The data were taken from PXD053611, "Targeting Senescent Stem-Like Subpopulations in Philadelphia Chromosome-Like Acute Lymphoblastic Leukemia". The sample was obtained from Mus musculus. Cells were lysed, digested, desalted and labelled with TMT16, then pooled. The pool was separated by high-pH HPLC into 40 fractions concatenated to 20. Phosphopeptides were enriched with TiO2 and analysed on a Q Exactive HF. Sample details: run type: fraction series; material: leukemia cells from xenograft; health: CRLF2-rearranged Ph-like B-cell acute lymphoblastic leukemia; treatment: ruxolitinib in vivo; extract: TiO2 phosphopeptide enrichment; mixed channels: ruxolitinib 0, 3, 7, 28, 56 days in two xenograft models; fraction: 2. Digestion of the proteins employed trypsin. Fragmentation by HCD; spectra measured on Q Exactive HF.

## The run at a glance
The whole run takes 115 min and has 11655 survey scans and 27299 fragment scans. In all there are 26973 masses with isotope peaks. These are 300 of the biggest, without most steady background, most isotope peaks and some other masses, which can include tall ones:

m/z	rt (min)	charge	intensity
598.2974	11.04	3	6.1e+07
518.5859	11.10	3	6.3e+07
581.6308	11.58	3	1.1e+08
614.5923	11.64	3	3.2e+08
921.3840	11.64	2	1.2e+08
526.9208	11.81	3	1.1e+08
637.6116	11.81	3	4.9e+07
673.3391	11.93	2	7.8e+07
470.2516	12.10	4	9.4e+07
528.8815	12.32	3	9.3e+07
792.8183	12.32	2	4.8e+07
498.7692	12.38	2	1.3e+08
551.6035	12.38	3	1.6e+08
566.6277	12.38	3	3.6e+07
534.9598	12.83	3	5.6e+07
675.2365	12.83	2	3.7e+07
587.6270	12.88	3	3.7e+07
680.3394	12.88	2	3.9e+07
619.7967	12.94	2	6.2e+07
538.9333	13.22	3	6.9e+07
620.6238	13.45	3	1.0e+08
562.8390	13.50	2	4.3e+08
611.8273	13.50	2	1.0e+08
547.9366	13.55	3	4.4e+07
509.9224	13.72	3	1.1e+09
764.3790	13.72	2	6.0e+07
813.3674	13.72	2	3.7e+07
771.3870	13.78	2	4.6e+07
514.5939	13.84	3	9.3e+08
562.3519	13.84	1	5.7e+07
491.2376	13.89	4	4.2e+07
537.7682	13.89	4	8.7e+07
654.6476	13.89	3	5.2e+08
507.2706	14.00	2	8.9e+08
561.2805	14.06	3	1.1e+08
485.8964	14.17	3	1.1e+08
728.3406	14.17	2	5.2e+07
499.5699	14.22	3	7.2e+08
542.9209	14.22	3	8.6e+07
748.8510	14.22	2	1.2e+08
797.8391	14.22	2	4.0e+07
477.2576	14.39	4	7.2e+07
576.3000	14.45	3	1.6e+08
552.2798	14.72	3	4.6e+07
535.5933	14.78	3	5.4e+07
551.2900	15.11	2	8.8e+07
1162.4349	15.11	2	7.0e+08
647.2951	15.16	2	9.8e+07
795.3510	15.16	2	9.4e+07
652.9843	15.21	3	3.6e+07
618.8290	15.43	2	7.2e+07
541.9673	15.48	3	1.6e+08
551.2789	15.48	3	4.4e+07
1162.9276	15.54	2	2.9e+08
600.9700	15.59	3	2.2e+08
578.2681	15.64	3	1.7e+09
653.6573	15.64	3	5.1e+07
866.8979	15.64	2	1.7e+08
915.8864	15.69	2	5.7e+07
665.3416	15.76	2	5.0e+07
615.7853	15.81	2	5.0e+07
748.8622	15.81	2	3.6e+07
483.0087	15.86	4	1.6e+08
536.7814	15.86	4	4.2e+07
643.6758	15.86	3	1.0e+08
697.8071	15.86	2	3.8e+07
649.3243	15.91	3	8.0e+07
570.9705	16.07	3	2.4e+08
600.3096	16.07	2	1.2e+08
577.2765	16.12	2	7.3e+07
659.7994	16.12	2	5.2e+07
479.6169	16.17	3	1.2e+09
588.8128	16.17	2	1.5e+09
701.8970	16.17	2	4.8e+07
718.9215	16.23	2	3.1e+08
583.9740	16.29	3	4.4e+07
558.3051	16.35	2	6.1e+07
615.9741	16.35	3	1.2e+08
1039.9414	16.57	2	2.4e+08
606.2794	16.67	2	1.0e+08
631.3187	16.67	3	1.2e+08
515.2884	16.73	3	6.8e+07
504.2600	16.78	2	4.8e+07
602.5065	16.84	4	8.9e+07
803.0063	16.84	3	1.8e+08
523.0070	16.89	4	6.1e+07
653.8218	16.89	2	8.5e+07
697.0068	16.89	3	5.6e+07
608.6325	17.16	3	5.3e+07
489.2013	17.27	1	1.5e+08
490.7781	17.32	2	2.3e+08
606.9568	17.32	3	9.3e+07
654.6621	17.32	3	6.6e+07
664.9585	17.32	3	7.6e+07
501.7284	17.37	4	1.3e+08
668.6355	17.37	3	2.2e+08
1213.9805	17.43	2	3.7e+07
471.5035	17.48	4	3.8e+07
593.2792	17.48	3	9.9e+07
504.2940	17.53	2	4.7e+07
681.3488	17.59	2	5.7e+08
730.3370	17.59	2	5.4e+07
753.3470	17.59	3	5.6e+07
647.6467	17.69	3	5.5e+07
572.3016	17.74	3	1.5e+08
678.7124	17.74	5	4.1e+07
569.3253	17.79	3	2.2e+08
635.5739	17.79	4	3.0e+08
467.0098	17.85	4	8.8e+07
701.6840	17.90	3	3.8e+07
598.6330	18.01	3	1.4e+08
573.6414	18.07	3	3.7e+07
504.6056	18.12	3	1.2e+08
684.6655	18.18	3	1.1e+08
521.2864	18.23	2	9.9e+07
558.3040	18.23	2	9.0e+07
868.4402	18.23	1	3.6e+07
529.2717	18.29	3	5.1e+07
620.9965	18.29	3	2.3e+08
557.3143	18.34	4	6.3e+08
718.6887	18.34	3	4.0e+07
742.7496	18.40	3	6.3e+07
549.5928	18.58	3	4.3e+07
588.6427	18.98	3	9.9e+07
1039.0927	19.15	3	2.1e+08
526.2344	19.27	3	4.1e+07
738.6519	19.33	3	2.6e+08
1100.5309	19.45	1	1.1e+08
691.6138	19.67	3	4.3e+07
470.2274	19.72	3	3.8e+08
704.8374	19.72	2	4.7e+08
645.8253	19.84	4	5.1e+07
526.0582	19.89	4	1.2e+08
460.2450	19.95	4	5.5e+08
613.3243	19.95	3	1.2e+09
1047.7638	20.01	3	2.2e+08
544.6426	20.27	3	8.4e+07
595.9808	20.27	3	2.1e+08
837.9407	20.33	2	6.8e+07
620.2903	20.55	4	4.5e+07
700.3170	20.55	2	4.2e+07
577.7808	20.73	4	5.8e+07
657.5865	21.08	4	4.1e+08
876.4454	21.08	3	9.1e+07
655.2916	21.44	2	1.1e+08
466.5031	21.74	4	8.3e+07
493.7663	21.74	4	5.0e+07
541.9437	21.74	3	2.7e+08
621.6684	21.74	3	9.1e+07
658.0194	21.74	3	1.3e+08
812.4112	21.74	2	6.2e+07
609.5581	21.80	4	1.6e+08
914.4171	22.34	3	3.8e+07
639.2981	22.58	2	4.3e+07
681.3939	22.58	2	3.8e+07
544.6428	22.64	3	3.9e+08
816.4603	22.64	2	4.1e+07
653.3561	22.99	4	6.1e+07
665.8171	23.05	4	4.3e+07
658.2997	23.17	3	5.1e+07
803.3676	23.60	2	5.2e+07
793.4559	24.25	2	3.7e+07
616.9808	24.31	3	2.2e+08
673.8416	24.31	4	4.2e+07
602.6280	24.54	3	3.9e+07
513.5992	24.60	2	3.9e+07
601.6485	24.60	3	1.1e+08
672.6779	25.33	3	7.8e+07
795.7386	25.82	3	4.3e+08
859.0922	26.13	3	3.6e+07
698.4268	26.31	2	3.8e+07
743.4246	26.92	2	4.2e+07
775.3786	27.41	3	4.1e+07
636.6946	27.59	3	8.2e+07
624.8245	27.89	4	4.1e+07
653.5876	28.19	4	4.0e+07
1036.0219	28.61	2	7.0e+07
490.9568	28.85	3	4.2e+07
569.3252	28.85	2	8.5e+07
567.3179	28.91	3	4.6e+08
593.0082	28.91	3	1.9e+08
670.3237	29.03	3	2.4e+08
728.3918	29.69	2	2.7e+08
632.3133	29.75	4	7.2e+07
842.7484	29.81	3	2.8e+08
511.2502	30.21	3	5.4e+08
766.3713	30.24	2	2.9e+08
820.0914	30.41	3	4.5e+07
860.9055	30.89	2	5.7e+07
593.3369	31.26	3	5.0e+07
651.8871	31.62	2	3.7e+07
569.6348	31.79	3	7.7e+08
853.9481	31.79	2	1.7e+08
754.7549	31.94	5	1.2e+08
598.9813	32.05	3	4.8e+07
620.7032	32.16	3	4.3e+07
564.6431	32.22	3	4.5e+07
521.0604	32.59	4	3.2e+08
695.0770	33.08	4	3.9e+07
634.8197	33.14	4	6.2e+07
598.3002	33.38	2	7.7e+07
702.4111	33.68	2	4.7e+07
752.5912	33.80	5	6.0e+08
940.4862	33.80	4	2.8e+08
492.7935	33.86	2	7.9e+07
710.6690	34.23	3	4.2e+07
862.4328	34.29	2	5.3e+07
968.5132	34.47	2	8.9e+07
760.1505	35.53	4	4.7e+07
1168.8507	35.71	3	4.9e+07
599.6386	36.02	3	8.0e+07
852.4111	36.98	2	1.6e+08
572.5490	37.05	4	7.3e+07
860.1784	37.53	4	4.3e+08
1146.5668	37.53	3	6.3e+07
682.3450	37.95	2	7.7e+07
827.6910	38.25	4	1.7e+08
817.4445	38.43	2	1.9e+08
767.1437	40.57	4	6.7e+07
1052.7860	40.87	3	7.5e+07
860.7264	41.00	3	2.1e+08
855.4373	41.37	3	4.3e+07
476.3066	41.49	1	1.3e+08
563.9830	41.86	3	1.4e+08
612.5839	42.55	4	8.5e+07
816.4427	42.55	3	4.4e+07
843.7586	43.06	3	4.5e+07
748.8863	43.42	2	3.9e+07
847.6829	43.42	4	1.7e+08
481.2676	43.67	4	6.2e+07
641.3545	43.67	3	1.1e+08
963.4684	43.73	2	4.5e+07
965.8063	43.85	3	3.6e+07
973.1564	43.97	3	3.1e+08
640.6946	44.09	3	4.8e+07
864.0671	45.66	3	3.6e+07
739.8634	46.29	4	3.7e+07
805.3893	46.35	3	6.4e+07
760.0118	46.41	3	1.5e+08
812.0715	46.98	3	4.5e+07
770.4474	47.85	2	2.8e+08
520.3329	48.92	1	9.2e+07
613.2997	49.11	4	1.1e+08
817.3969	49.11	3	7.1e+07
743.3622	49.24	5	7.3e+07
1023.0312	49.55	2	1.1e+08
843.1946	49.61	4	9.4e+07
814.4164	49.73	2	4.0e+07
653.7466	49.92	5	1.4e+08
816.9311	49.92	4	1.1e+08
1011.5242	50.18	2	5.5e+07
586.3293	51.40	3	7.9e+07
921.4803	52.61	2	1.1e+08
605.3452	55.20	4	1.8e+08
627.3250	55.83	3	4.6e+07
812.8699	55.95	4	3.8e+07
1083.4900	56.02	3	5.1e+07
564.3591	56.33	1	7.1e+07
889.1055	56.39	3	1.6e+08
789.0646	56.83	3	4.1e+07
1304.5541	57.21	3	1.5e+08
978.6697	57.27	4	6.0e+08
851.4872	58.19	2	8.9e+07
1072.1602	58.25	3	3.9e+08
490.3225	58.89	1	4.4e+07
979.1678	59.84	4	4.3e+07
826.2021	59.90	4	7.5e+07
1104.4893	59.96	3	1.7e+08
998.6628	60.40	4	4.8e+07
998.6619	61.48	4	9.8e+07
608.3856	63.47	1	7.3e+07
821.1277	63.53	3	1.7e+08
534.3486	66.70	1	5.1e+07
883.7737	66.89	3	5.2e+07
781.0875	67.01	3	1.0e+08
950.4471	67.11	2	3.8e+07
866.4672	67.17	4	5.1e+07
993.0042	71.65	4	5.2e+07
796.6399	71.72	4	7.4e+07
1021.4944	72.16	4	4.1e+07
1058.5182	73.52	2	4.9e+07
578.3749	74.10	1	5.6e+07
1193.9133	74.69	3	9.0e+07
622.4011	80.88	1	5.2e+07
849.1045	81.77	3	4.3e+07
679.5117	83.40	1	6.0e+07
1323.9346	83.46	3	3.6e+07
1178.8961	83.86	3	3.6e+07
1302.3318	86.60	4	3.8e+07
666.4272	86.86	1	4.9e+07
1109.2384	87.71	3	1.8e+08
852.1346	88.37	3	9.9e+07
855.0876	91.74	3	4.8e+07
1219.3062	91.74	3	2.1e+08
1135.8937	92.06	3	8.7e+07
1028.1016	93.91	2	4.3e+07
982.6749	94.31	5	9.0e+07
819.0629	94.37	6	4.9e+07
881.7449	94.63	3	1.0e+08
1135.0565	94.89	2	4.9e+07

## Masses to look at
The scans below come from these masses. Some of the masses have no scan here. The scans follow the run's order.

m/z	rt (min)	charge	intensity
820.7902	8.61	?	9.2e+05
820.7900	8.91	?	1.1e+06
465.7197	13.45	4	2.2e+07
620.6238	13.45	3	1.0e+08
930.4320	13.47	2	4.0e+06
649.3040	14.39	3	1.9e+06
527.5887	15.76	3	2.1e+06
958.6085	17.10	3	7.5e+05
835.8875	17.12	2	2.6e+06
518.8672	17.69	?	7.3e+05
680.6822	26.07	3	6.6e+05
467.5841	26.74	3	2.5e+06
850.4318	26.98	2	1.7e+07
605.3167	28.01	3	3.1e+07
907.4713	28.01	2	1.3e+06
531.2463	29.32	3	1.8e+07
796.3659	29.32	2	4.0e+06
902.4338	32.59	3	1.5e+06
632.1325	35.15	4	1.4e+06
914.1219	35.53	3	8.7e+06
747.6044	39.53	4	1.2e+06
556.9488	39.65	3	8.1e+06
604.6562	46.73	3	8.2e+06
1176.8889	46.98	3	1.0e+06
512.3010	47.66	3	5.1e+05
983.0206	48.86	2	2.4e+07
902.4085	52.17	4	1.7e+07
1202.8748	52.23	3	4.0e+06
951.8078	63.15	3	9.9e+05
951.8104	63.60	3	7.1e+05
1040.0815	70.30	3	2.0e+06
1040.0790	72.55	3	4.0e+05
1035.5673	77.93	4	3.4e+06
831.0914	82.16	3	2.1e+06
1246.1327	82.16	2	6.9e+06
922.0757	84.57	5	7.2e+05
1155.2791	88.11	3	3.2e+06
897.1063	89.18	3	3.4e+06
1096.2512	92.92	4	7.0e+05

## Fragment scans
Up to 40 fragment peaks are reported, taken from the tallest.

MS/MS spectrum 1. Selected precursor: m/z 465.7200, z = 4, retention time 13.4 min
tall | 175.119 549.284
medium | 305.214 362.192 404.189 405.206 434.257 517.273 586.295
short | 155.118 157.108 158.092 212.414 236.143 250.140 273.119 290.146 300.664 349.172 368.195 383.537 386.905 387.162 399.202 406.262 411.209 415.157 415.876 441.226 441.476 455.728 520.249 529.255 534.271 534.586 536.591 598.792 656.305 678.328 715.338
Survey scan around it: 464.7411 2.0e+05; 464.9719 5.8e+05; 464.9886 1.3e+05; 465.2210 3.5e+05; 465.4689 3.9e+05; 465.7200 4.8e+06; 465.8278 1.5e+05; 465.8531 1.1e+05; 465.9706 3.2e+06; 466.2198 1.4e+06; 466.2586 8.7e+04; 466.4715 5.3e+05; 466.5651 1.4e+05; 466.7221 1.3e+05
Marked peaks:
175.119  y(1)
290.146  y(2)
404.189  y(3)
517.273  y(4)
434.257  b(1)
549.284  b(2)
678.328  b(3)
157.108  y(1)-H2O
158.092  y(1)-NH3
273.119  y(2)-NH3
387.162  y(3)-NH3
586.295  y(5)-H3PO4
715.338  y(6)-H3PO4
406.262  a(1)
441.226  prec-H3PO4++++
305.214  intact tag
441.476  prec-H3PO4++++ 13C
Possible sequences:
* [TMTpro]-EDEGRRES[Phospho]INDR [0.99]

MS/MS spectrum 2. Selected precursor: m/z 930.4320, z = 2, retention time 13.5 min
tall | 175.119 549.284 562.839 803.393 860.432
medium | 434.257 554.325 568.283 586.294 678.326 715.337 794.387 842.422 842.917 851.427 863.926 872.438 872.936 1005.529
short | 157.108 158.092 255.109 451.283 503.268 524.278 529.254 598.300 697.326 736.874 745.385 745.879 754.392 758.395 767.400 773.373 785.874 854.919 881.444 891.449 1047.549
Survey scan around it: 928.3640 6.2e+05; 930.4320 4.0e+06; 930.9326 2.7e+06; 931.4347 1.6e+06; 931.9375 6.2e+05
The same neutral mass as scan 1, at another charge and at about the same time. Shared peaks include that scan's b(1), b(2), b(3) and y(1).
Marked peaks:
175.119  y(1)
434.257  b(1)
549.284  b(2)
678.326  b(3)
891.449  b(5)
1047.549  b(6)
524.278  b(6)++
157.108  y(1)-H2O
158.092  y(1)-NH3
586.294  y(5)-H3PO4
715.337  y(6)-H3PO4
736.874  b(10)-H3PO4++
794.387  b(11)-H3PO4++
881.444  prec-H3PO4++
Possible sequences:
* [TMTpro]-EDEGRRES[Phospho]INDR [0.99]

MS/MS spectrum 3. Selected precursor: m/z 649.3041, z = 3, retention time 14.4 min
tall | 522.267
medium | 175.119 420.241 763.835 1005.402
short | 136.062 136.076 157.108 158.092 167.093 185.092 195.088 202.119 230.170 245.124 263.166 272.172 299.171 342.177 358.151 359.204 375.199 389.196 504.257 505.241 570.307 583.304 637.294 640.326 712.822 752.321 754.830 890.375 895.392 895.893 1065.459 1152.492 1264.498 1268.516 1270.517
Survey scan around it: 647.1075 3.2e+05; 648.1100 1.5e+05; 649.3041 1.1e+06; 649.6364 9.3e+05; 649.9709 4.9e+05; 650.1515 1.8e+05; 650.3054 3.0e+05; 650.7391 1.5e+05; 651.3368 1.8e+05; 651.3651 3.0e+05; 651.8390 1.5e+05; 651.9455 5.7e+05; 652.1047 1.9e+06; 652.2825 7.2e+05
Marked peaks:
175.119  y(1)
359.204  y(3)
522.267  y(4)
637.294  y(5)
752.321  y(6)
763.835  y(13)++
420.241  b(1)
583.304  b(2)
640.326  b(3)
389.196  b(4)++
712.822  b(10)++
157.108  y(1)-H2O
158.092  y(1)-NH3
245.124  y(2)-NH3
342.177  y(3)-NH3
504.257  y(4)-H2O
505.241  y(4)-NH3
1065.459  y(9)-NH3
1152.492  y(10)-NH3
754.830  y(13)-H2O++
167.093  int GH-CO
185.092  int PS
195.088  int GH
358.151  int YGH
136.076  imm. Y
Possible sequences:
* [TMTpro]-DYGHSSSRDDYPSR [0.99]

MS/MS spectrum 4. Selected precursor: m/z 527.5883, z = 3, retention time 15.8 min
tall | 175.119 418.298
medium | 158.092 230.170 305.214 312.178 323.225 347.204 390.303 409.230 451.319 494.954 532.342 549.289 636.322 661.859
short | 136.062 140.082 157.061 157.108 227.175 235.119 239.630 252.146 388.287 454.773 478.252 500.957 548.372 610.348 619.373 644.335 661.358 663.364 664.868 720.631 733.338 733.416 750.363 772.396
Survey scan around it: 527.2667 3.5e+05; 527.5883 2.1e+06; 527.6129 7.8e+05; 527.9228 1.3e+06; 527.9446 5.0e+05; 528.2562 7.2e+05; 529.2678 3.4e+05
Marked peaks:
175.119  y(1)
312.178  y(2)
409.230  y(3)
418.298  b(1)
532.342  b(2)
619.373  b(3)
733.416  b(4)
157.108  y(1)-H2O
158.092  y(1)-NH3
478.252  y(4)-H3PO4
239.630  y(4)-H3PO4++
549.289  y(5)-H3PO4
636.322  y(6)-H3PO4
750.363  y(7)-H3PO4
390.303  a(1)
235.119  int PH
305.214  intact tag
Possible sequences:
* [TMTpro]-LNSNNSAS[Phospho]PHR [0.99]

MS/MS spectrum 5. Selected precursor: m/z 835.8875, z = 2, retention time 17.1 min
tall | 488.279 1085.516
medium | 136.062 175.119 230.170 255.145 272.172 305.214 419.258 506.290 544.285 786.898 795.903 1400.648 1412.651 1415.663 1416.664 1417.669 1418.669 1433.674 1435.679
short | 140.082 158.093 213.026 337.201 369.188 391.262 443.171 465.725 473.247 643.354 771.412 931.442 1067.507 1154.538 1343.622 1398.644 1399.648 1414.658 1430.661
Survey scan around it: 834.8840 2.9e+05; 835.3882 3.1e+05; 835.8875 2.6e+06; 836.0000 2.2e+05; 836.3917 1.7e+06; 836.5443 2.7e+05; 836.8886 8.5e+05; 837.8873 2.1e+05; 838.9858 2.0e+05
Marked peaks:
175.119  y(1)
272.172  y(2)
473.247  y(4)
544.285  y(5)
643.354  y(6)
771.412  y(7)
931.442  y(8)
1085.516  y(10)
419.258  b(1)
158.093  y(1)-NH3
255.145  y(2)-NH3
369.188  y(3)-NH3
1067.507  y(10)-H2O
1154.538  y(11)-H3PO4
488.279  b(2)-H3PO4
391.262  a(1)
786.898  prec-H3PO4++
443.171  int PGC[Carbamidomethyl]Q
305.214  intact tag
Possible sequences:
* [TMTpro]-NS[Phospho]PGC[Carbamidomethyl]QVASNPR [0.99]

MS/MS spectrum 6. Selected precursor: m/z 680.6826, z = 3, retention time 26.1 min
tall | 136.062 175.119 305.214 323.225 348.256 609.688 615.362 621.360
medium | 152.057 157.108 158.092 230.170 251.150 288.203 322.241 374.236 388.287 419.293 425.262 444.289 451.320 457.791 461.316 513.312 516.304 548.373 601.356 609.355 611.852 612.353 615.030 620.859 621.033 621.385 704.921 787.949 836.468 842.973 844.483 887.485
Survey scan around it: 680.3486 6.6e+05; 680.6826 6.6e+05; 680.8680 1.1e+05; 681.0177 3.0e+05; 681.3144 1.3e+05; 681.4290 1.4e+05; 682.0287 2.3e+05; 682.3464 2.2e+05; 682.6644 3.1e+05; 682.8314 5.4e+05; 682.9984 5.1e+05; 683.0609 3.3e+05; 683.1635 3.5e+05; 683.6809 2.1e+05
Marked peaks:
175.119  y(1)
288.203  y(2)
425.262  y(3)
621.385  y(5)
461.316  b(1)
157.108  y(1)-H2O
158.092  y(1)-NH3
513.312  b(6)-H3PO4++
305.214  intact tag
Possible sequences:
* [TMTpro]-RPIERS[Phospho]QS[Phospho]PVHLR as its M+1 isotope [0.99]

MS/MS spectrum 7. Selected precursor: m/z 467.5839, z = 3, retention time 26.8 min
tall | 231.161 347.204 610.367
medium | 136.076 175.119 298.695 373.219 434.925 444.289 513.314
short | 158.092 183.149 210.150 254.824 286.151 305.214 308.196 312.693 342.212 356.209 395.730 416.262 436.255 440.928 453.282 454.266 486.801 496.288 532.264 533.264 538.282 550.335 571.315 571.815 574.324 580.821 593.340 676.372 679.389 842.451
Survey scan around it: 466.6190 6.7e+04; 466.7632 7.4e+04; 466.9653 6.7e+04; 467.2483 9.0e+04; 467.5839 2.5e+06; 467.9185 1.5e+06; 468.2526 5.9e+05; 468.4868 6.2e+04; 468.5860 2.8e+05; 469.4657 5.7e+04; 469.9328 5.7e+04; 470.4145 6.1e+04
Marked peaks:
175.119  y(1)
416.262  y(3)
513.314  y(4)
610.367  y(5)
231.161  b(1)++
312.693  b(2)++
158.092  y(1)-NH3
286.151  y(2)-NH3
496.288  y(4)-NH3
593.340  y(5)-NH3
679.389  y(6)-H3PO4
842.451  y(7)-H3PO4
347.204  b(3)-H3PO4++
395.730  b(4)-H3PO4++
434.925  prec-H3PO4+++
308.196  int PPI
436.255  int PPIQ
136.076  imm. Y
305.214  intact tag
Possible sequences:
* [TMTpro]-RYS[Phospho]PPIQR [0.99]

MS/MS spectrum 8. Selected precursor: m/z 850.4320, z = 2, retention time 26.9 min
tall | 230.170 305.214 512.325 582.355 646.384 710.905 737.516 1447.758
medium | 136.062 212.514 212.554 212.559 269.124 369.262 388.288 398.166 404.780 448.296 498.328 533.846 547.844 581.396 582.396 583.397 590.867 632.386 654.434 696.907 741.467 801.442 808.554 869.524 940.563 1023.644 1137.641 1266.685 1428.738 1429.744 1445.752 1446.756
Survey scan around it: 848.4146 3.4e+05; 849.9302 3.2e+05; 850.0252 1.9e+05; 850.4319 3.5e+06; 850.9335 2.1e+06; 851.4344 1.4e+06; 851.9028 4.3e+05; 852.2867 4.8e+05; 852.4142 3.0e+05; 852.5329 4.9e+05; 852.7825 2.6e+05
Marked peaks:
737.516  b(1)
808.554  b(2)
1023.644  b(4)
512.325  b(4)++
547.844  b(5)++
582.355  b(6)-H3PO4++
646.384  b(7)-H3PO4++
710.905  b(8)-H3PO4++
801.442  prec-H3PO4++
305.214  intact tag
Possible sequences:
* [TMTpro]-K[TMTpro]ASQAS[Phospho]QEY [0.98]

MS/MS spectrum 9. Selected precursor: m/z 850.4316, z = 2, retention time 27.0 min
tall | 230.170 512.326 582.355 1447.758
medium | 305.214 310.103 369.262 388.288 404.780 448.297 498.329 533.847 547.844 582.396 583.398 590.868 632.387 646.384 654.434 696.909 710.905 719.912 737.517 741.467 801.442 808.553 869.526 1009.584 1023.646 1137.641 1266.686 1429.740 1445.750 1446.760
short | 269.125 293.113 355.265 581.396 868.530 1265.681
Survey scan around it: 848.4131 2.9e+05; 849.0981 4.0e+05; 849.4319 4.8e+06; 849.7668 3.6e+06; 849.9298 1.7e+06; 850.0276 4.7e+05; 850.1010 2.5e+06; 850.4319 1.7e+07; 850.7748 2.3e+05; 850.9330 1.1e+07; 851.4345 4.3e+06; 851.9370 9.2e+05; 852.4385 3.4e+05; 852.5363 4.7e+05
Same precursor as scan 8 and at about the same time. The peaks in common include that scan's b(1), b(2), b(4), b(4)++ and b(5)++.
Marked peaks:
737.517  b(1)
808.553  b(2)
1023.646  b(4)
512.326  b(4)++
547.844  b(5)++
293.113  y(2)-H2O
582.355  b(6)-H3PO4++
646.384  b(7)-H3PO4++
710.905  b(8)-H3PO4++
801.442  prec-H3PO4++
305.214  intact tag
Possible sequences:
* [TMTpro]-K[TMTpro]ASQAS[Phospho]QEY [0.99]

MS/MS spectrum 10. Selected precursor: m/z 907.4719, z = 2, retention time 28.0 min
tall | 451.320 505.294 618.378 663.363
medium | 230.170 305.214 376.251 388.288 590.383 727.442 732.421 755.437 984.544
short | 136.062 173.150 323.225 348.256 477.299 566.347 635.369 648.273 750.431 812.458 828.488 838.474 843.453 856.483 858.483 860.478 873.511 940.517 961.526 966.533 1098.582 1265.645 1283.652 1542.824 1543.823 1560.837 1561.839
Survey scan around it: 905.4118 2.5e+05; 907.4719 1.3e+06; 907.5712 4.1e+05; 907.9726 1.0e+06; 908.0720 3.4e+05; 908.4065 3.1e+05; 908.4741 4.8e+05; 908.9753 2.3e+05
Marked peaks:
451.320  y(1)
566.347  y(2)
376.251  b(1)
505.294  b(2)
618.378  b(3)
755.437  b(4)
856.483  b(5)
984.544  b(6)
635.369  y(3)-H3PO4
732.421  y(4)-H3PO4
860.478  y(5)-H3PO4
961.526  y(6)-H3PO4
1098.582  y(7)-H3PO4
838.474  b(5)-H2O
966.533  b(6)-H2O
1265.645  b(9)-H3PO4
348.256  a(1)
477.299  a(2)
590.383  a(3)
727.442  a(4)
828.488  a(5)
858.483  prec-H3PO4++
305.214  intact tag
Possible sequences:
* [TMTpro]-AEIHTQPS[Phospho]DK[TMTpro] [0.99]

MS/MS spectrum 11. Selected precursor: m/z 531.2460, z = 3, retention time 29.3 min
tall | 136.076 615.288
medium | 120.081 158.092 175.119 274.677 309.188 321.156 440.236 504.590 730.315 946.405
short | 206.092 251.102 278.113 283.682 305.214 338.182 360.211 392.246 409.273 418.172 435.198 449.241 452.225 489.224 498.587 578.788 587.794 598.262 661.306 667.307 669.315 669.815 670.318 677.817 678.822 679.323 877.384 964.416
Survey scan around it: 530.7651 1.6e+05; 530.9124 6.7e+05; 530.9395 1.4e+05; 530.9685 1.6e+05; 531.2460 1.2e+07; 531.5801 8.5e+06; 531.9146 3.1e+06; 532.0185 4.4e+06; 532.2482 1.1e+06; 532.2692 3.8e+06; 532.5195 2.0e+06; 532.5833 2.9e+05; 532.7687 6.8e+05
Marked peaks:
175.119  y(1)
338.182  y(2)
452.225  y(3)
615.288  y(4)
730.315  y(5)
877.384  y(6)
392.246  b(1)
274.677  b(2)++
489.224  b(5)++
158.092  y(1)-NH3
321.156  y(2)-NH3
435.198  y(3)-NH3
598.262  y(4)-NH3
946.405  y(7)-H3PO4
309.188  b(3)-H3PO4++
440.236  b(5)-H3PO4++
578.788  b(7)-H3PO4++
498.587  prec-H3PO4+++
278.113  int YN
120.081  imm. F
136.076  imm. Y
305.214  intact tag
Possible sequences:
* [TMTpro]-SRS[Phospho]FDYNYR [0.98]

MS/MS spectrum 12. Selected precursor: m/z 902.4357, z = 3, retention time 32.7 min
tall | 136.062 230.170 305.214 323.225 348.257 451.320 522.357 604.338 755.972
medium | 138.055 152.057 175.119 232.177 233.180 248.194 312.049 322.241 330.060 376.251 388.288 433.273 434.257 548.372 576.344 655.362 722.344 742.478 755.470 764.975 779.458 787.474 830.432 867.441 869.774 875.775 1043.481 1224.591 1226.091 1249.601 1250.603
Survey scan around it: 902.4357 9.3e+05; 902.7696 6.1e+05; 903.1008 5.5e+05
Marked peaks:
451.320  y(1)
522.357  y(2)
779.458  y(4)
376.251  b(1)
604.338  b(3)
830.432  b(5)
1043.481  b(15)-H3PO4++
348.257  a(1)
576.344  a(3)
869.774  prec-H3PO4+++
305.214  intact tag
Possible sequences:
* [TMTpro]-ANNPEQNRLS[Phospho]EC[Carbamidomethyl]EEQAK[TMTpro] [0.90]

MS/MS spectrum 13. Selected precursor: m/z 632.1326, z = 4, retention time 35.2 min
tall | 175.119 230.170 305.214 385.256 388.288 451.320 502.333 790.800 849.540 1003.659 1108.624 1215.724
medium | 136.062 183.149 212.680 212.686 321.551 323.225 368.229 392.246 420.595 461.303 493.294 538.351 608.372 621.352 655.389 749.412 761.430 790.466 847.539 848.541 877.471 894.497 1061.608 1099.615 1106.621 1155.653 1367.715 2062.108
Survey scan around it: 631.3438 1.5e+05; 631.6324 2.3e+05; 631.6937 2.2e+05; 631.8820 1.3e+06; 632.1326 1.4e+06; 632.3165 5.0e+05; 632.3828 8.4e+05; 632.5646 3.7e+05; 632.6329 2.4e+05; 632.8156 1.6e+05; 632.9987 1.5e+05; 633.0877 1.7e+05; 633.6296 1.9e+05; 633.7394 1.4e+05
Marked peaks:
175.119  y(1)
385.256  y(3)
1003.659  y(6)
502.333  y(6)++
608.372  y(8)++
392.246  b(1)
493.294  b(2)
621.352  b(3)
749.412  b(4)
877.471  b(5)
655.389  b(6)++
761.430  b(8)++
368.229  y(3)-NH3
305.214  intact tag
Possible sequences:
* [TMTpro]-STQQQK[TMTpro]PDSVK[TMTpro]PLR as its M+1 isotope [0.99]

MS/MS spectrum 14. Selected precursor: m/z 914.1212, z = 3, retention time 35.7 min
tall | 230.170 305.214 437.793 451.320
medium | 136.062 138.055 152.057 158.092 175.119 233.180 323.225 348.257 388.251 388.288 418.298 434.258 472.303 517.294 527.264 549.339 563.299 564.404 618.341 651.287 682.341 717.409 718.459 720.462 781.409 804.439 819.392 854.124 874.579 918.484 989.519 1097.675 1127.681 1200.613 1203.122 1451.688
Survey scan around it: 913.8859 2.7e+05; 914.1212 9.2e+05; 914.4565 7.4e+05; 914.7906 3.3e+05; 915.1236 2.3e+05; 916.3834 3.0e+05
Marked peaks:
451.320  y(1)
564.404  y(2)
874.579  y(5)
437.793  y(5)++
682.341  b(3)
781.409  b(4)
472.303  y(6)-H3PO4++
1127.681  y(8)-H3PO4
517.294  b(2)-CH4SO
618.341  b(3)-CH4SO
717.409  b(4)-CH4SO
804.439  b(5)-CH4SO
918.484  b(6)-CH4SO
989.519  b(7)-CH4SO
1451.688  b(12)-CH4SO
305.214  intact tag
Possible sequences:
* [TMTpro]-M[Oxidation]ETVSNASSSSNPSS[Phospho]PGRIK[TMTpro] [0.85]

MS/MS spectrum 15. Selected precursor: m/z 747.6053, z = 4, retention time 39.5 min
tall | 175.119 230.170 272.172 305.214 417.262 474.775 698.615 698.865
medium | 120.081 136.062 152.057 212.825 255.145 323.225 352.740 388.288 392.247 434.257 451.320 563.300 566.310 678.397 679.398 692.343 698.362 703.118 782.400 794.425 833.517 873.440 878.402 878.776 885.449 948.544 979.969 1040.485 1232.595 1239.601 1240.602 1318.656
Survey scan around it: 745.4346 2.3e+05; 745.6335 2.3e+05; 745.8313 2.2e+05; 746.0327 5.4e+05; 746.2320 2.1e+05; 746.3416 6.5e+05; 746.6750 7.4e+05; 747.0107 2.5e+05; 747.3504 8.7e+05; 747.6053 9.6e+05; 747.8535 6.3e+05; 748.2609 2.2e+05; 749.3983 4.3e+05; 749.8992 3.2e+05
Marked peaks:
175.119  y(1)
272.172  y(2)
352.740  y(3)++
833.517  y(4)
417.262  y(4)++
948.544  y(5)
474.775  y(5)++
392.247  b(1)
566.310  b(3)
255.145  y(2)-NH3
1318.656  y(9)-H3PO4
782.400  b(5)-H3PO4
1040.485  b(7)-H3PO4
120.081  imm. F
305.214  intact tag
Possible sequences:
* [TMTpro]-SSSFS[Phospho]EEK[TMTpro]GES[Phospho]DDEK[TMTpro]PR as its M+1 isotope [0.90]
* [TMTpro]-SS[Phospho]SFSEEK[TMTpro]GES[Phospho]DDEK[TMTpro]PR as its M+1 isotope [0.05]
Too few site-determining ions to place the modification firmly.

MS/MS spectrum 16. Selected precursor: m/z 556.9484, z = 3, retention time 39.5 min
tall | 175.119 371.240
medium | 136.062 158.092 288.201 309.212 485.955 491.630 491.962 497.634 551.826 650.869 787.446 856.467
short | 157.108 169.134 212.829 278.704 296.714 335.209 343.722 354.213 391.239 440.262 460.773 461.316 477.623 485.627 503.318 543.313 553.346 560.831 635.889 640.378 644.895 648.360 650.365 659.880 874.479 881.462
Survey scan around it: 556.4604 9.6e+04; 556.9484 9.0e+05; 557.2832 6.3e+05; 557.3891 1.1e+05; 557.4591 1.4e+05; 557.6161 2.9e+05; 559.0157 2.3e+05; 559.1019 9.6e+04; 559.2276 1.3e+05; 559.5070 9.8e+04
Marked peaks:
175.119  y(1)
371.240  y(3)
461.316  b(1)
309.212  b(2)++
157.108  y(1)-H2O
158.092  y(1)-NH3
354.213  y(3)-NH3
440.262  y(4)-H3PO4
553.346  y(5)-H3PO4
640.378  y(6)-H3PO4
787.446  y(7)-H3PO4
343.722  b(3)-H3PO4++
460.773  b(5)-H3PO4++
Possible sequences:
* [TMTpro]-RRS[Phospho]FSIS[Phospho]PVR [0.99]

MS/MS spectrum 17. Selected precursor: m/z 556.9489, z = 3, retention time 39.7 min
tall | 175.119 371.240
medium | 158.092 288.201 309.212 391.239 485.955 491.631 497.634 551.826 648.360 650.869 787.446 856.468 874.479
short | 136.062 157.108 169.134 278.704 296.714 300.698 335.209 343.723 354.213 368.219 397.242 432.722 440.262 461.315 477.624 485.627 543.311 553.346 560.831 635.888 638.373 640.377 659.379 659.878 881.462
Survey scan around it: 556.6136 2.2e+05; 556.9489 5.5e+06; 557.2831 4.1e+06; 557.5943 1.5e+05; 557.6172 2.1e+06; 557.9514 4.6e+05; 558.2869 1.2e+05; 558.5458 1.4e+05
The same precursor as scan 16 and at about the same time. Shared peaks include scan 16's b(1), b(2)++, y(1) and y(3).
Marked peaks:
175.119  y(1)
371.240  y(3)
461.315  b(1)
309.212  b(2)++
157.108  y(1)-H2O
158.092  y(1)-NH3
354.213  y(3)-NH3
440.262  y(4)-H3PO4
553.346  y(5)-H3PO4
640.377  y(6)-H3PO4
787.446  y(7)-H3PO4
300.698  b(2)-NH3++
343.723  b(3)-H3PO4++
Possible sequences:
* [TMTpro]-RRS[Phospho]FSIS[Phospho]PVR [0.99]

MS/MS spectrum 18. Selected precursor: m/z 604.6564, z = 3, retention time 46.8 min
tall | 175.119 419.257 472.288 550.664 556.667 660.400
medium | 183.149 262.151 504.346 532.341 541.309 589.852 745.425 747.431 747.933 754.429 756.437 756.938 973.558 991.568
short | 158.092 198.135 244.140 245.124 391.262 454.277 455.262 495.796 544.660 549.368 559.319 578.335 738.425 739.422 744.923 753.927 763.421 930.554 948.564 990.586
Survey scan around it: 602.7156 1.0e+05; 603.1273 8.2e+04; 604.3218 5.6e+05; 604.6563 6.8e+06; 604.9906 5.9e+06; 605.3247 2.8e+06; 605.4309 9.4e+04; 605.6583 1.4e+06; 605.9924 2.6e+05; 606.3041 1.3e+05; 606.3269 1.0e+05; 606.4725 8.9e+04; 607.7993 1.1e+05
Marked peaks:
175.119  y(1)
262.151  y(2)
472.288  y(4)
419.257  b(1)
532.341  b(2)
660.400  b(3)
158.092  y(1)-NH3
244.140  y(2)-H2O
245.124  y(2)-NH3
454.277  y(4)-H2O
455.262  y(4)-NH3
541.309  y(5)-H3PO4
578.335  b(7)-H2O++
391.262  a(1)
504.346  a(2)
Possible sequences:
* [TMTpro]-NLQPLM[Oxidation]RS[Phospho]PISR [0.99]

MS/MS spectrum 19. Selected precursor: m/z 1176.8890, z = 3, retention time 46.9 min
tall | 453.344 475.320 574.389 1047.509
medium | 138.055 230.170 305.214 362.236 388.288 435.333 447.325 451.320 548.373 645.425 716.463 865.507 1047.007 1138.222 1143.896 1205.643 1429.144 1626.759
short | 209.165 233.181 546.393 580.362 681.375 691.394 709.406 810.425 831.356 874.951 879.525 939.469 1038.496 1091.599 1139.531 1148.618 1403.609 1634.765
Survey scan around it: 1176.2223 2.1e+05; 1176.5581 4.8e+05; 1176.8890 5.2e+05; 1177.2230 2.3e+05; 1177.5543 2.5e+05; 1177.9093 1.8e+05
Marked peaks:
451.320  y(1)
580.362  y(2)
709.406  y(3)
865.507  y(4)
1091.599  y(6)
1148.618  y(7)
1205.643  y(8)
681.375  y(9)++
1047.007  y(15)++
362.236  b(1)
475.320  b(2)
574.389  b(3)
645.425  b(4)
716.463  b(5)
879.525  b(6)
691.394  y(3)-H2O
1038.496  y(15)-NH3++
1139.531  y(17)-NH3++
447.325  a(2)
546.393  a(3)
305.214  intact tag
1047.509  y(15)++ 13C
Possible sequences:
* [TMTpro]-GLVAAYS[Phospho]GESDSEEEQERGGPEREEK[TMTpro] as its M+2 isotope [0.50]
* [TMTpro]-GLVAAYS[Phospho]GESDSEEEQ[Deamidated]ERGGPEREEK[TMTpro] as its M+1 isotope [0.30]
* [TMTpro]-GLVAAYSGES[Phospho]DSEEEQERGGPEREEK[TMTpro] as its M+2 isotope [0.15]

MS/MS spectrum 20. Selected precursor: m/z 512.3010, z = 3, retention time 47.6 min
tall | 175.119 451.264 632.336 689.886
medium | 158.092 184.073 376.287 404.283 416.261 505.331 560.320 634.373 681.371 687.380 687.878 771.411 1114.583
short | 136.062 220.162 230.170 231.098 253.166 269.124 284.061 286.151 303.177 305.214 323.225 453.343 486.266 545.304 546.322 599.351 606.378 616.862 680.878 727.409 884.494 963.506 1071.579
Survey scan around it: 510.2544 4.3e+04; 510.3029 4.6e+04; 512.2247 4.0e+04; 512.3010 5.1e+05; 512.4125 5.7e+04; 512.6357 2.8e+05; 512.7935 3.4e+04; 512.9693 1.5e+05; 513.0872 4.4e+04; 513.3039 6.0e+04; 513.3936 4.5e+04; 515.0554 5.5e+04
Marked peaks:
175.119  y(1)
303.177  y(2)
416.261  y(3)
545.304  y(4)
632.336  y(5)
451.264  y(7)++
404.283  b(1)
505.331  b(2)
634.373  b(3)
560.320  b(7)++
616.862  b(8)++
158.092  y(1)-NH3
286.151  y(2)-NH3
771.411  y(6)-NH3
884.494  y(7)-NH3
1114.583  y(9)-NH3
376.287  a(1)
606.378  a(3)
231.098  int TE
486.266  int ELRS
305.214  intact tag
Possible sequences:
* [TMTpro]-VTELRSELQR [0.99]

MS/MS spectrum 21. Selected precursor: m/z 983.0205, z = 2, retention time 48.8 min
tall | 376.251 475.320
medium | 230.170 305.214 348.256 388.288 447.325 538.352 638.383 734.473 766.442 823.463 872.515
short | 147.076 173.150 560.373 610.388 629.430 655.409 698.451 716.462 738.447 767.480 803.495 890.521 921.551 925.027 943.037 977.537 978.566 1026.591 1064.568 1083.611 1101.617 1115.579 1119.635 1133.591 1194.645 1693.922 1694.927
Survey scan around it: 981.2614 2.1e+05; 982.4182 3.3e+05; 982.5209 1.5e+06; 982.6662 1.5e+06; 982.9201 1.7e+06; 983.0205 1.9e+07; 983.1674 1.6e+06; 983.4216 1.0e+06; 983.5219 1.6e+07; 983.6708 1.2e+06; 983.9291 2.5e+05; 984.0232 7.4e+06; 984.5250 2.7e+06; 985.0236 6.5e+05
Marked peaks:
538.352  y(2)
734.473  y(4)
376.251  b(1)
475.320  b(2)
638.383  b(3)
766.442  b(4)
823.463  b(5)
977.537  b(7)
1064.568  b(8)
716.462  y(4)-H2O
803.495  y(5)-H3PO4
890.521  y(6)-H3PO4
1101.617  y(9)-H3PO4
1133.591  b(9)-H3PO4
348.256  a(1)
447.325  a(2)
610.388  a(3)
738.447  a(4)
629.430  int PVK[TMTpro]
305.214  intact tag
Possible sequences:
* [TMTpro]-AVYQGPGSS[Phospho]PVK[TMTpro]S [0.99]

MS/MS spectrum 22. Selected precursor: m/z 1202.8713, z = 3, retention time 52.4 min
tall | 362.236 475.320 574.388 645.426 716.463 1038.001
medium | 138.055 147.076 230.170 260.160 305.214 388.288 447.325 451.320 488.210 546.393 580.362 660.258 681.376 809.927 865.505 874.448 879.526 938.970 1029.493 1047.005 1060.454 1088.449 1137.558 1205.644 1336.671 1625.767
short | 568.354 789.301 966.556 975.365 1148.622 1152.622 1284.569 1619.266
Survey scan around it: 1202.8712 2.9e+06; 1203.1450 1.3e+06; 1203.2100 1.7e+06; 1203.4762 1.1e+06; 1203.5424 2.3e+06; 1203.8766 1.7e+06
Marked peaks:
451.320  y(1)
580.362  y(2)
865.505  y(4)
1148.622  y(7)
1205.644  y(8)
681.376  y(9)++
809.927  y(11)++
874.448  y(12)++
938.970  y(13)++
362.236  b(1)
475.320  b(2)
574.388  b(3)
645.426  b(4)
716.463  b(5)
879.526  b(6)
966.556  b(7)
1152.622  b(9)
1038.001  y(15)-H3PO4++
1336.671  b(11)-H3PO4
447.325  a(2)
546.393  a(3)
305.214  intact tag
Possible sequences:
* [TMTpro]-GLVAAYSGES[Phospho]DS[Phospho]EEEQERGGPEREEK[TMTpro] [0.98]

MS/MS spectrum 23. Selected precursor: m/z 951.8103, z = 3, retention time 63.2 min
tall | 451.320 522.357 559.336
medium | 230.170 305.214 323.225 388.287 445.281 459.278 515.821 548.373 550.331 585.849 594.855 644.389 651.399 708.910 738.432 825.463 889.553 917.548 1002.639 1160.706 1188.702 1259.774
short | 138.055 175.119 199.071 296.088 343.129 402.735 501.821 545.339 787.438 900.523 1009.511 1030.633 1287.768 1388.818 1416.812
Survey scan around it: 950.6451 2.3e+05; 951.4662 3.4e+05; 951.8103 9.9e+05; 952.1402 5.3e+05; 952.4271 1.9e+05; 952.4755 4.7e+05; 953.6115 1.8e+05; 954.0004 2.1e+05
Marked peaks:
451.320  y(1)
522.357  y(2)
651.399  y(3)
738.432  y(4)
825.463  y(5)
402.735  b(5)++
917.548  b(6)
459.278  b(6)++
1030.633  b(7)
515.821  b(7)++
559.336  b(8)++
1188.702  b(9)
594.855  b(9)++
1287.768  b(10)
644.389  b(10)++
1416.812  b(11)
708.910  b(11)++
1009.511  y(7)-H3PO4
787.438  b(5)-NH3
900.523  b(6)-NH3
550.331  b(8)-H2O++
585.849  b(9)-H2O++
889.553  a(6)
1002.639  a(7)
1160.706  a(9)
1259.774  a(10)
1388.818  a(11)
305.214  intact tag
Possible sequences:
* [TMTpro]-RASQGLISAVENSES[Phospho]DSSEAK[TMTpro] [0.85]
* [TMTpro]-RASQGLISAVENS[Phospho]ESDSSEAK[TMTpro] [0.10]
Too few site-determining ions to place the modification firmly.

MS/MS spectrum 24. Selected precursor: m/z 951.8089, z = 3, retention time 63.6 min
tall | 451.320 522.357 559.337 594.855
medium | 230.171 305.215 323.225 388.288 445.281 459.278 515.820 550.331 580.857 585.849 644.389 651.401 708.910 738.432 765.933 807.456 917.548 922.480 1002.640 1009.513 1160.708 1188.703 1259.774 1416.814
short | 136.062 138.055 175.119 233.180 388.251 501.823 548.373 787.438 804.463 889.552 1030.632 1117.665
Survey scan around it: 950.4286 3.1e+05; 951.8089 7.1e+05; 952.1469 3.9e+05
Same precursor as scan 23 and at about the same time. A modification may sit on another residue here, which would move the fragments between the two sites. Recurring here: that scan's b(9)++, b(10)++, b(11), b(11)++, y(1), y(2), y(3) and y(4).
Marked peaks:
451.320  y(1)
522.357  y(2)
651.401  y(3)
738.432  y(4)
804.463  b(5)
917.548  b(6)
459.278  b(6)++
1030.632  b(7)
515.820  b(7)++
1117.665  b(8)
559.337  b(8)++
1188.703  b(9)
594.855  b(9)++
644.389  b(10)++
1416.814  b(11)
708.910  b(11)++
765.933  b(12)++
807.456  y(5)-H3PO4
922.480  y(6)-H3PO4
1009.513  y(7)-H3PO4
787.438  b(5)-NH3
550.331  b(8)-H2O++
585.849  b(9)-H2O++
889.552  a(6)
1002.640  a(7)
1160.708  a(9)
305.215  intact tag
Possible sequences:
* [TMTpro]-RASQGLISAVENSESDS[Phospho]SEAK[TMTpro] [0.90]
* [TMTpro]-RASQGLISAVENSESDSS[Phospho]EAK[TMTpro] [0.05]
Too few site-determining ions to place the modification firmly.

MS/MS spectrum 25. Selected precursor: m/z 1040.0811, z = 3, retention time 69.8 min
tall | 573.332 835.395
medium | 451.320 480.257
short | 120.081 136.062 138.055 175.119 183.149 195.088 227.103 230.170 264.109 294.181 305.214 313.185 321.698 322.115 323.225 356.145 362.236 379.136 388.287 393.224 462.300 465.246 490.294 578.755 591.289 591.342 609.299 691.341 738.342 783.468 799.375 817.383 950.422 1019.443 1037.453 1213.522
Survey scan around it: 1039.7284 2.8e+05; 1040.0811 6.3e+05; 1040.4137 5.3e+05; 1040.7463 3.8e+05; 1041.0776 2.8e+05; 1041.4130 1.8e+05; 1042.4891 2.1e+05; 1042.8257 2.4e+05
Marked peaks:
175.119  y(1)
393.224  y(3)
480.257  y(4)
609.299  y(5)
738.342  y(6)
835.395  y(7)
950.422  y(8)
362.236  b(1)
490.294  b(2)
591.289  y(5)-H2O
817.383  y(7)-H2O
1019.443  y(9)-H3PO4
578.755  y(10)-H3PO4++
1213.522  y(11)-H3PO4
573.332  b(3)-H3PO4
783.468  b(5)-H3PO4
462.300  a(2)
195.088  int GH
227.103  int PE
356.145  int PEE
120.081  imm. F
305.214  intact tag
Possible sequences:
* [TMTpro]-GQT[Phospho]PLTEGS[Phospho]EDLDGHS[Phospho]DPEESFAR [0.55]
* [TMTpro]-GQT[Phospho]PLT[Phospho]EGSEDLDGHS[Phospho]DPEESFAR [0.35]
Too few site-determining ions to place the modification firmly.

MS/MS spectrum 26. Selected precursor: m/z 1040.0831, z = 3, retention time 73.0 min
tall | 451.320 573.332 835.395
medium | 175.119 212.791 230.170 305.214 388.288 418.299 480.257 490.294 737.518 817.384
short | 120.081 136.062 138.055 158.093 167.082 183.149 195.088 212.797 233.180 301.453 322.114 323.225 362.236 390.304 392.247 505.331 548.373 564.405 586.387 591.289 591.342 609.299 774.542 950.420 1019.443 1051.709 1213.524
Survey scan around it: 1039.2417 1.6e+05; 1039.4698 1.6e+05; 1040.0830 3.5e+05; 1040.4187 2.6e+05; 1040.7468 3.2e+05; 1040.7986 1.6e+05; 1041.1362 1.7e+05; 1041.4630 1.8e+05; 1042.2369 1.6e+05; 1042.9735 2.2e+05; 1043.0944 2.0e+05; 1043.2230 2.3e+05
Marked peaks:
175.119  y(1)
480.257  y(4)
609.299  y(5)
835.395  y(7)
950.420  y(8)
362.236  b(1)
490.294  b(2)
591.342  b(3)
158.093  y(1)-NH3
591.289  y(5)-H2O
817.384  y(7)-H2O
1019.443  y(9)-H3PO4
1213.524  y(11)-H3PO4
573.332  b(3)-H2O
195.088  int GH
120.081  imm. F
305.214  intact tag
Possible sequences:
* [TMTpro]-GQTPLT[Phospho]EGS[Phospho]EDLDGHS[Phospho]DPEESFAR [0.40]
* [TMTpro]-GQT[Phospho]PLTEGS[Phospho]EDLDGHS[Phospho]DPEESFAR [0.25]
* [TMTpro]-GQT[Phospho]PLT[Phospho]EGSEDLDGHS[Phospho]DPEESFAR [0.25]
Too few site-determining ions to place the modification firmly.

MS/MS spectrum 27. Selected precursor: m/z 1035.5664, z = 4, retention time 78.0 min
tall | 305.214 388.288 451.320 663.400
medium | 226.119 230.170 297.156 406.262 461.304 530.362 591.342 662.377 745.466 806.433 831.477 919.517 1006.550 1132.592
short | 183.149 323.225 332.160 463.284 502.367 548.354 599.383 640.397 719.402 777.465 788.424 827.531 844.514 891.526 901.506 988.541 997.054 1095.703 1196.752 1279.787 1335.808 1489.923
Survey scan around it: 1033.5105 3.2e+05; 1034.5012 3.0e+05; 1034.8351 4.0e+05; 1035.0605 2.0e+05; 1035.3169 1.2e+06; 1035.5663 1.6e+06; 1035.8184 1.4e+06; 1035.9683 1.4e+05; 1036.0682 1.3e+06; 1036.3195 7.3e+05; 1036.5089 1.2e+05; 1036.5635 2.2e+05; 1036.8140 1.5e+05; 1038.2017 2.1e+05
Marked peaks:
451.320  y(1)
663.400  y(3)
1095.703  y(4)
548.354  y(4)++
1196.752  y(5)
777.465  y(8)++
406.262  b(1)
463.284  b(2)
591.342  b(3)
662.377  b(4)
719.402  b(5)
806.433  b(6)
919.517  b(7)
1006.550  b(8)
1279.787  y(6)-CH4SO
1489.923  y(8)-CH4SO
745.466  y(8)-CH4SO++
788.424  b(6)-H2O
901.506  b(7)-H2O
988.541  b(8)-H2O
1132.592  b(10)-H3PO4
831.477  b(12)-H3PO4++
997.054  b(15)-H3PO4++
891.526  a(7)
226.119  int PQ
297.156  int PQA
332.160  int PFS
502.367  int PK[TMTpro]-CO
530.362  int PK[TMTpro]
305.214  intact tag
Possible sequences:
* [TMTpro]-TGQAGSLSGS[Phospho]PK[TMTpro]PFSPQAPTPIM[Oxidation]TK[TMTpro]PDK[TMTpro] as its M+1 isotope [0.95]

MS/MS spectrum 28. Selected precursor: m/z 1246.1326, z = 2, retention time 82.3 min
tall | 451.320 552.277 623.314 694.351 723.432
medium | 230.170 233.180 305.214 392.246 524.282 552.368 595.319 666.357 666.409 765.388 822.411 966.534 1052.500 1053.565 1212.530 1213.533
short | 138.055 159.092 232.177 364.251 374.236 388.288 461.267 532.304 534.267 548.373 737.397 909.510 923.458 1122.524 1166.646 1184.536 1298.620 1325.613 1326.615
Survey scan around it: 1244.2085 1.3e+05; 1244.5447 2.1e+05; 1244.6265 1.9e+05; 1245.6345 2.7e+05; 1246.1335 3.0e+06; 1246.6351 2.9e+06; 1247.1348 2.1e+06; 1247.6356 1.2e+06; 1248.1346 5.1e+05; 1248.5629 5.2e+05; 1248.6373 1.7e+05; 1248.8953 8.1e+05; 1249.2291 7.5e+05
Marked peaks:
451.320  y(1)
552.368  y(2)
666.409  y(3)
723.432  y(4)
909.510  y(5)
966.534  y(6)
1053.565  y(7)
1166.646  y(8)
392.246  b(1)
552.277  b(2)
623.314  b(3)
694.351  b(4)
765.388  b(5)
822.411  b(6)
923.458  b(7)
1052.500  b(8)
1212.530  b(9)
1325.613  b(10)
534.267  b(2)-H2O
364.251  a(1)
524.282  a(2)
595.319  a(3)
666.357  a(4)
737.397  a(5)
1184.536  a(9)
159.092  imm. W
305.214  intact tag
1213.533  b(9) 13C
1326.615  b(10) 13C
Possible sequences:
* [TMTpro]-SC[Carbamidomethyl]AAAGTEC[Carbamidomethyl]LISGWGNTK[TMTpro] [0.99]

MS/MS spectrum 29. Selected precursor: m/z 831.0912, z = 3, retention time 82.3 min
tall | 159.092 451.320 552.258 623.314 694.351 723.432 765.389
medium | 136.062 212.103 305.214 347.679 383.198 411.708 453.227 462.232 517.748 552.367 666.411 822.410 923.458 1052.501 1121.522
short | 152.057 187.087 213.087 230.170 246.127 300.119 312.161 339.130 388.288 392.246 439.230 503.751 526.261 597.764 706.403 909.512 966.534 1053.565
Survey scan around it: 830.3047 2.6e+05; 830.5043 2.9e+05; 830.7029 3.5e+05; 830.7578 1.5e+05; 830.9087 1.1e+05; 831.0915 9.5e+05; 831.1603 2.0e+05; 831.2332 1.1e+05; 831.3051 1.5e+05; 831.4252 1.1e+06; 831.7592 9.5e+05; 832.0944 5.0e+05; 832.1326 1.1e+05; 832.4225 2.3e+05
The same neutral mass as scan 28, at another charge and at about the same time. Shared peaks include scan 28's b(8), y(1), y(2), y(3), y(4), y(5), y(6) and y(7).
Marked peaks:
451.320  y(1)
552.367  y(2)
666.411  y(3)
723.432  y(4)
909.512  y(5)
966.534  y(6)
1053.565  y(7)
392.246  b(1)
623.314  b(3)
694.351  b(4)
765.389  b(5)
822.410  b(6)
923.458  b(7)
1052.501  b(8)
706.403  y(4)-NH3
159.092  imm. W
305.214  intact tag
Possible sequences:
* [TMTpro]-SC[Carbamidomethyl]AAAGTEC[Carbamidomethyl]LISGWGNTK[TMTpro] [0.99]

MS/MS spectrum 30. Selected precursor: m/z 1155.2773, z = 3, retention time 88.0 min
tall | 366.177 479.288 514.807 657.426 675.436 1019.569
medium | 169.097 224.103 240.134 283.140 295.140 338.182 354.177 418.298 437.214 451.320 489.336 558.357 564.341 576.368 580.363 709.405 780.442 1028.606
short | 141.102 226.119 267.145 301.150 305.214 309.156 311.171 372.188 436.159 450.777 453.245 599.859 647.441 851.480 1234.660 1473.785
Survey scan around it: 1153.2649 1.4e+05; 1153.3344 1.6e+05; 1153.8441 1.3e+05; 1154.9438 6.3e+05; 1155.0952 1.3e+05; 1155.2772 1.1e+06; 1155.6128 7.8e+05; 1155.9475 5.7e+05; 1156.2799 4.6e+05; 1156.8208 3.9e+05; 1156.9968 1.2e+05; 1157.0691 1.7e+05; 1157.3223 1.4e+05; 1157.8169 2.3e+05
Marked peaks:
451.320  y(1)
580.363  y(2)
709.405  y(3)
780.442  y(4)
851.480  y(5)
1019.569  y(7)
1234.660  y(10)
1473.785  y(13)
418.298  b(1)
489.336  b(2)
576.368  b(3)
675.436  b(4)
1028.606  b(9)
453.245  y(6)-NH3++
558.357  b(3)-H2O
657.426  b(4)-H2O
647.441  a(4)
141.102  int PA-CO
169.097  int PA
226.119  int PAG
240.134  int AAP
283.140  int PAGG
311.171  int AAPA
354.177  int PAGGA
305.214  intact tag
Possible sequences:
* [TMTpro]-LASVPAGGAVAVS[Phospho]AAPGSAAPAAGSAPAAAEEK[TMTpro] as its M+1 isotope [0.50]
* [TMTpro]-LASVPAGGAVAVSAAPGS[Phospho]AAPAAGSAPAAAEEK[TMTpro] as its M+1 isotope [0.35]
Too few site-determining ions to place the modification firmly.

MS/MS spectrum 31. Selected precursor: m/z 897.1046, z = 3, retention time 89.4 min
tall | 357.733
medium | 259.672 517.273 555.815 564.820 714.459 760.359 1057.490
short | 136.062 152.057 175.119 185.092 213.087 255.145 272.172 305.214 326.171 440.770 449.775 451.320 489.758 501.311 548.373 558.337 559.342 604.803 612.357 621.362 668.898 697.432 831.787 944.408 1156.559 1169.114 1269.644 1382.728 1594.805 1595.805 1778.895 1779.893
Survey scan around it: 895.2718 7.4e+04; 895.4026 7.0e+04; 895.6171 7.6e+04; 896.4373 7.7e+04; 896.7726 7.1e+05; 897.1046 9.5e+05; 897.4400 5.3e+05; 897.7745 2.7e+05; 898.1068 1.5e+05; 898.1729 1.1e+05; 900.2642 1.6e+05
Marked peaks:
175.119  y(1)
272.172  y(2)
517.273  y(5)
760.359  y(7)
259.672  b(2)++
604.803  b(8)++
255.145  y(2)-NH3
944.408  y(9)-H3PO4
1057.490  y(10)-H3PO4
1156.559  y(11)-H3PO4
1269.644  y(12)-H3PO4
1382.728  y(13)-H3PO4
1594.805  y(15)-H3PO4
1778.895  y(17)-H3PO4
501.311  b(2)-NH3
714.459  b(4)-H3PO4
357.733  b(4)-H3PO4++
449.775  b(6)-H3PO4++
489.758  b(6)-H2O++
555.815  b(8)-H3PO4++
612.357  b(9)-H3PO4++
668.898  b(10)-H3PO4++
185.092  int PS
213.087  int PD
326.171  int PDI
305.214  intact tag
1595.805  y(15)-H3PO4 13C
1779.893  y(17)-H3PO4 13C
Possible sequences:
* [TMTpro]-GRLT[Phospho]PSPDIIVLS[Phospho]DNEASSPR as its M+1 isotope [0.99]

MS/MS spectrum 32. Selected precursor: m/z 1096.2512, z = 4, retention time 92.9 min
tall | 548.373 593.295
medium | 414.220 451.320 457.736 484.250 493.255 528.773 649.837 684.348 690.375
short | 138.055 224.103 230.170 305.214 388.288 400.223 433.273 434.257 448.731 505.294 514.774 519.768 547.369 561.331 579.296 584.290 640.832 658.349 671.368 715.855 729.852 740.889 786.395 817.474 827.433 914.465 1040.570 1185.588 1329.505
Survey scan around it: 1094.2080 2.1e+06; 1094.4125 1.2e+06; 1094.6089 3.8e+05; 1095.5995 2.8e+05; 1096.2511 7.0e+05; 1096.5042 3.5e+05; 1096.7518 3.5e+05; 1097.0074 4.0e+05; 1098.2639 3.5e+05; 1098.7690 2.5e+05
Marked peaks:
451.320  y(1)
548.373  y(2)
817.474  y(5)
433.273  b(1)
561.331  b(2)
690.375  b(3)
827.433  b(4)
414.220  b(4)++
914.465  b(5)
457.736  b(5)++
493.255  b(6)++
528.773  b(7)++
1185.588  b(8)
593.295  b(8)++
649.837  b(9)++
729.852  b(10)++
786.395  b(11)++
1040.570  y(8)-H3PO4
448.731  b(5)-H2O++
484.250  b(6)-H2O++
519.768  b(7)-H2O++
584.290  b(8)-H2O++
640.832  b(9)-H2O++
305.214  intact tag
Possible sequences:
* [TMTpro]-QQEHSAAELC[Carbamidomethyl]LLETPSDITC[Carbamidomethyl]HMEEEPGS[Phospho]PGDPK[TMTpro] as its M+1 isotope [0.70]
* [TMTpro]-QQEHSAAELC[Carbamidomethyl]LLET[Phospho]PSDITC[Carbamidomethyl]HMEEEPGSPGDPK[TMTpro] as its M+1 isotope [0.10]
Too few site-determining ions to place the modification firmly.

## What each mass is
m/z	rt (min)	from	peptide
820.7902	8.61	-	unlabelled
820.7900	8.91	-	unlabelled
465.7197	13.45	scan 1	[TMTpro]-EDEGRRES[Phospho]INDR
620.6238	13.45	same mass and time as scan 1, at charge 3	[TMTpro]-EDEGRRES[Phospho]INDR
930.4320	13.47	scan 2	[TMTpro]-EDEGRRES[Phospho]INDR
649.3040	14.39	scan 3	[TMTpro]-DYGHSSSRDDYPSR
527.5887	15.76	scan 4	[TMTpro]-LNSNNSAS[Phospho]PHR
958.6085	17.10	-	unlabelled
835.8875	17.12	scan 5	[TMTpro]-NS[Phospho]PGC[Carbamidomethyl]QVASNPR
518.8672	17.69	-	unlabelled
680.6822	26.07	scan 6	[TMTpro]-RPIERS[Phospho]QS[Phospho]PVHLR as its M+1 isotope
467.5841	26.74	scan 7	[TMTpro]-RYS[Phospho]PPIQR
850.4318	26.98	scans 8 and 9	[TMTpro]-K[TMTpro]ASQAS[Phospho]QEY
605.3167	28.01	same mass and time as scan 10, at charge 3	[TMTpro]-AEIHTQPS[Phospho]DK[TMTpro]
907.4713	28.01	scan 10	[TMTpro]-AEIHTQPS[Phospho]DK[TMTpro]
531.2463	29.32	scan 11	[TMTpro]-SRS[Phospho]FDYNYR
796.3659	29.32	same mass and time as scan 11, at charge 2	[TMTpro]-SRS[Phospho]FDYNYR
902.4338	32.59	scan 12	[TMTpro]-ANNPEQNRLS[Phospho]EC[Carbamidomethyl]EEQAK[TMTpro]
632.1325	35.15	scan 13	[TMTpro]-STQQQK[TMTpro]PDSVK[TMTpro]PLR as its M+1 isotope
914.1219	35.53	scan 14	[TMTpro]-M[Oxidation]ETVSNASSSSNPSS[Phospho]PGRIK[TMTpro]
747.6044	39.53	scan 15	[TMTpro]-SSSFS[Phospho]EEK[TMTpro]GES[Phospho]DDEK[TMTpro]PR as its M+1 isotope (site uncertain)
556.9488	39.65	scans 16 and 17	[TMTpro]-RRS[Phospho]FSIS[Phospho]PVR
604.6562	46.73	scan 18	[TMTpro]-NLQPLM[Oxidation]RS[Phospho]PISR
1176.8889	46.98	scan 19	[TMTpro]-GLVAAYS[Phospho]GESDSEEEQERGGPEREEK[TMTpro] as its M+2 isotope (modification uncertain)
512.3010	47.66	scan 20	[TMTpro]-VTELRSELQR
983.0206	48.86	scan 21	[TMTpro]-AVYQGPGSS[Phospho]PVK[TMTpro]S
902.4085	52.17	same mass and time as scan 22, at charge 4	[TMTpro]-GLVAAYSGES[Phospho]DS[Phospho]EEEQERGGPEREEK[TMTpro]
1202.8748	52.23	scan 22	[TMTpro]-GLVAAYSGES[Phospho]DS[Phospho]EEEQERGGPEREEK[TMTpro]
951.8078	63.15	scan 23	[TMTpro]-RASQGLISAVENSES[Phospho]DSSEAK[TMTpro] (site uncertain)
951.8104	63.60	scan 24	[TMTpro]-RASQGLISAVENSESDS[Phospho]SEAK[TMTpro] (site uncertain)
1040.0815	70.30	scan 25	[TMTpro]-GQT[Phospho]PLTEGS[Phospho]EDLDGHS[Phospho]DPEESFAR (site uncertain)
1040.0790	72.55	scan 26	[TMTpro]-GQTPLT[Phospho]EGS[Phospho]EDLDGHS[Phospho]DPEESFAR (site uncertain)
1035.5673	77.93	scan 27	[TMTpro]-TGQAGSLSGS[Phospho]PK[TMTpro]PFSPQAPTPIM[Oxidation]TK[TMTpro]PDK[TMTpro] as its M+1 isotope
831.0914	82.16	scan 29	[TMTpro]-SC[Carbamidomethyl]AAAGTEC[Carbamidomethyl]LISGWGNTK[TMTpro]
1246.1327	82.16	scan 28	[TMTpro]-SC[Carbamidomethyl]AAAGTEC[Carbamidomethyl]LISGWGNTK[TMTpro]
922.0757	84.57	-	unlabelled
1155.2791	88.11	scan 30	[TMTpro]-LASVPAGGAVAVS[Phospho]AAPGSAAPAAGSAPAAAEEK[TMTpro] as its M+1 isotope (site uncertain)
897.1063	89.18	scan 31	[TMTpro]-GRLT[Phospho]PSPDIIVLS[Phospho]DNEASSPR as its M+1 isotope
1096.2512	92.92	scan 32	[TMTpro]-QQEHSAAELC[Carbamidomethyl]LLETPSDITC[Carbamidomethyl]HMEEEPGS[Phospho]PGDPK[TMTpro] as its M+1 isotope (site uncertain)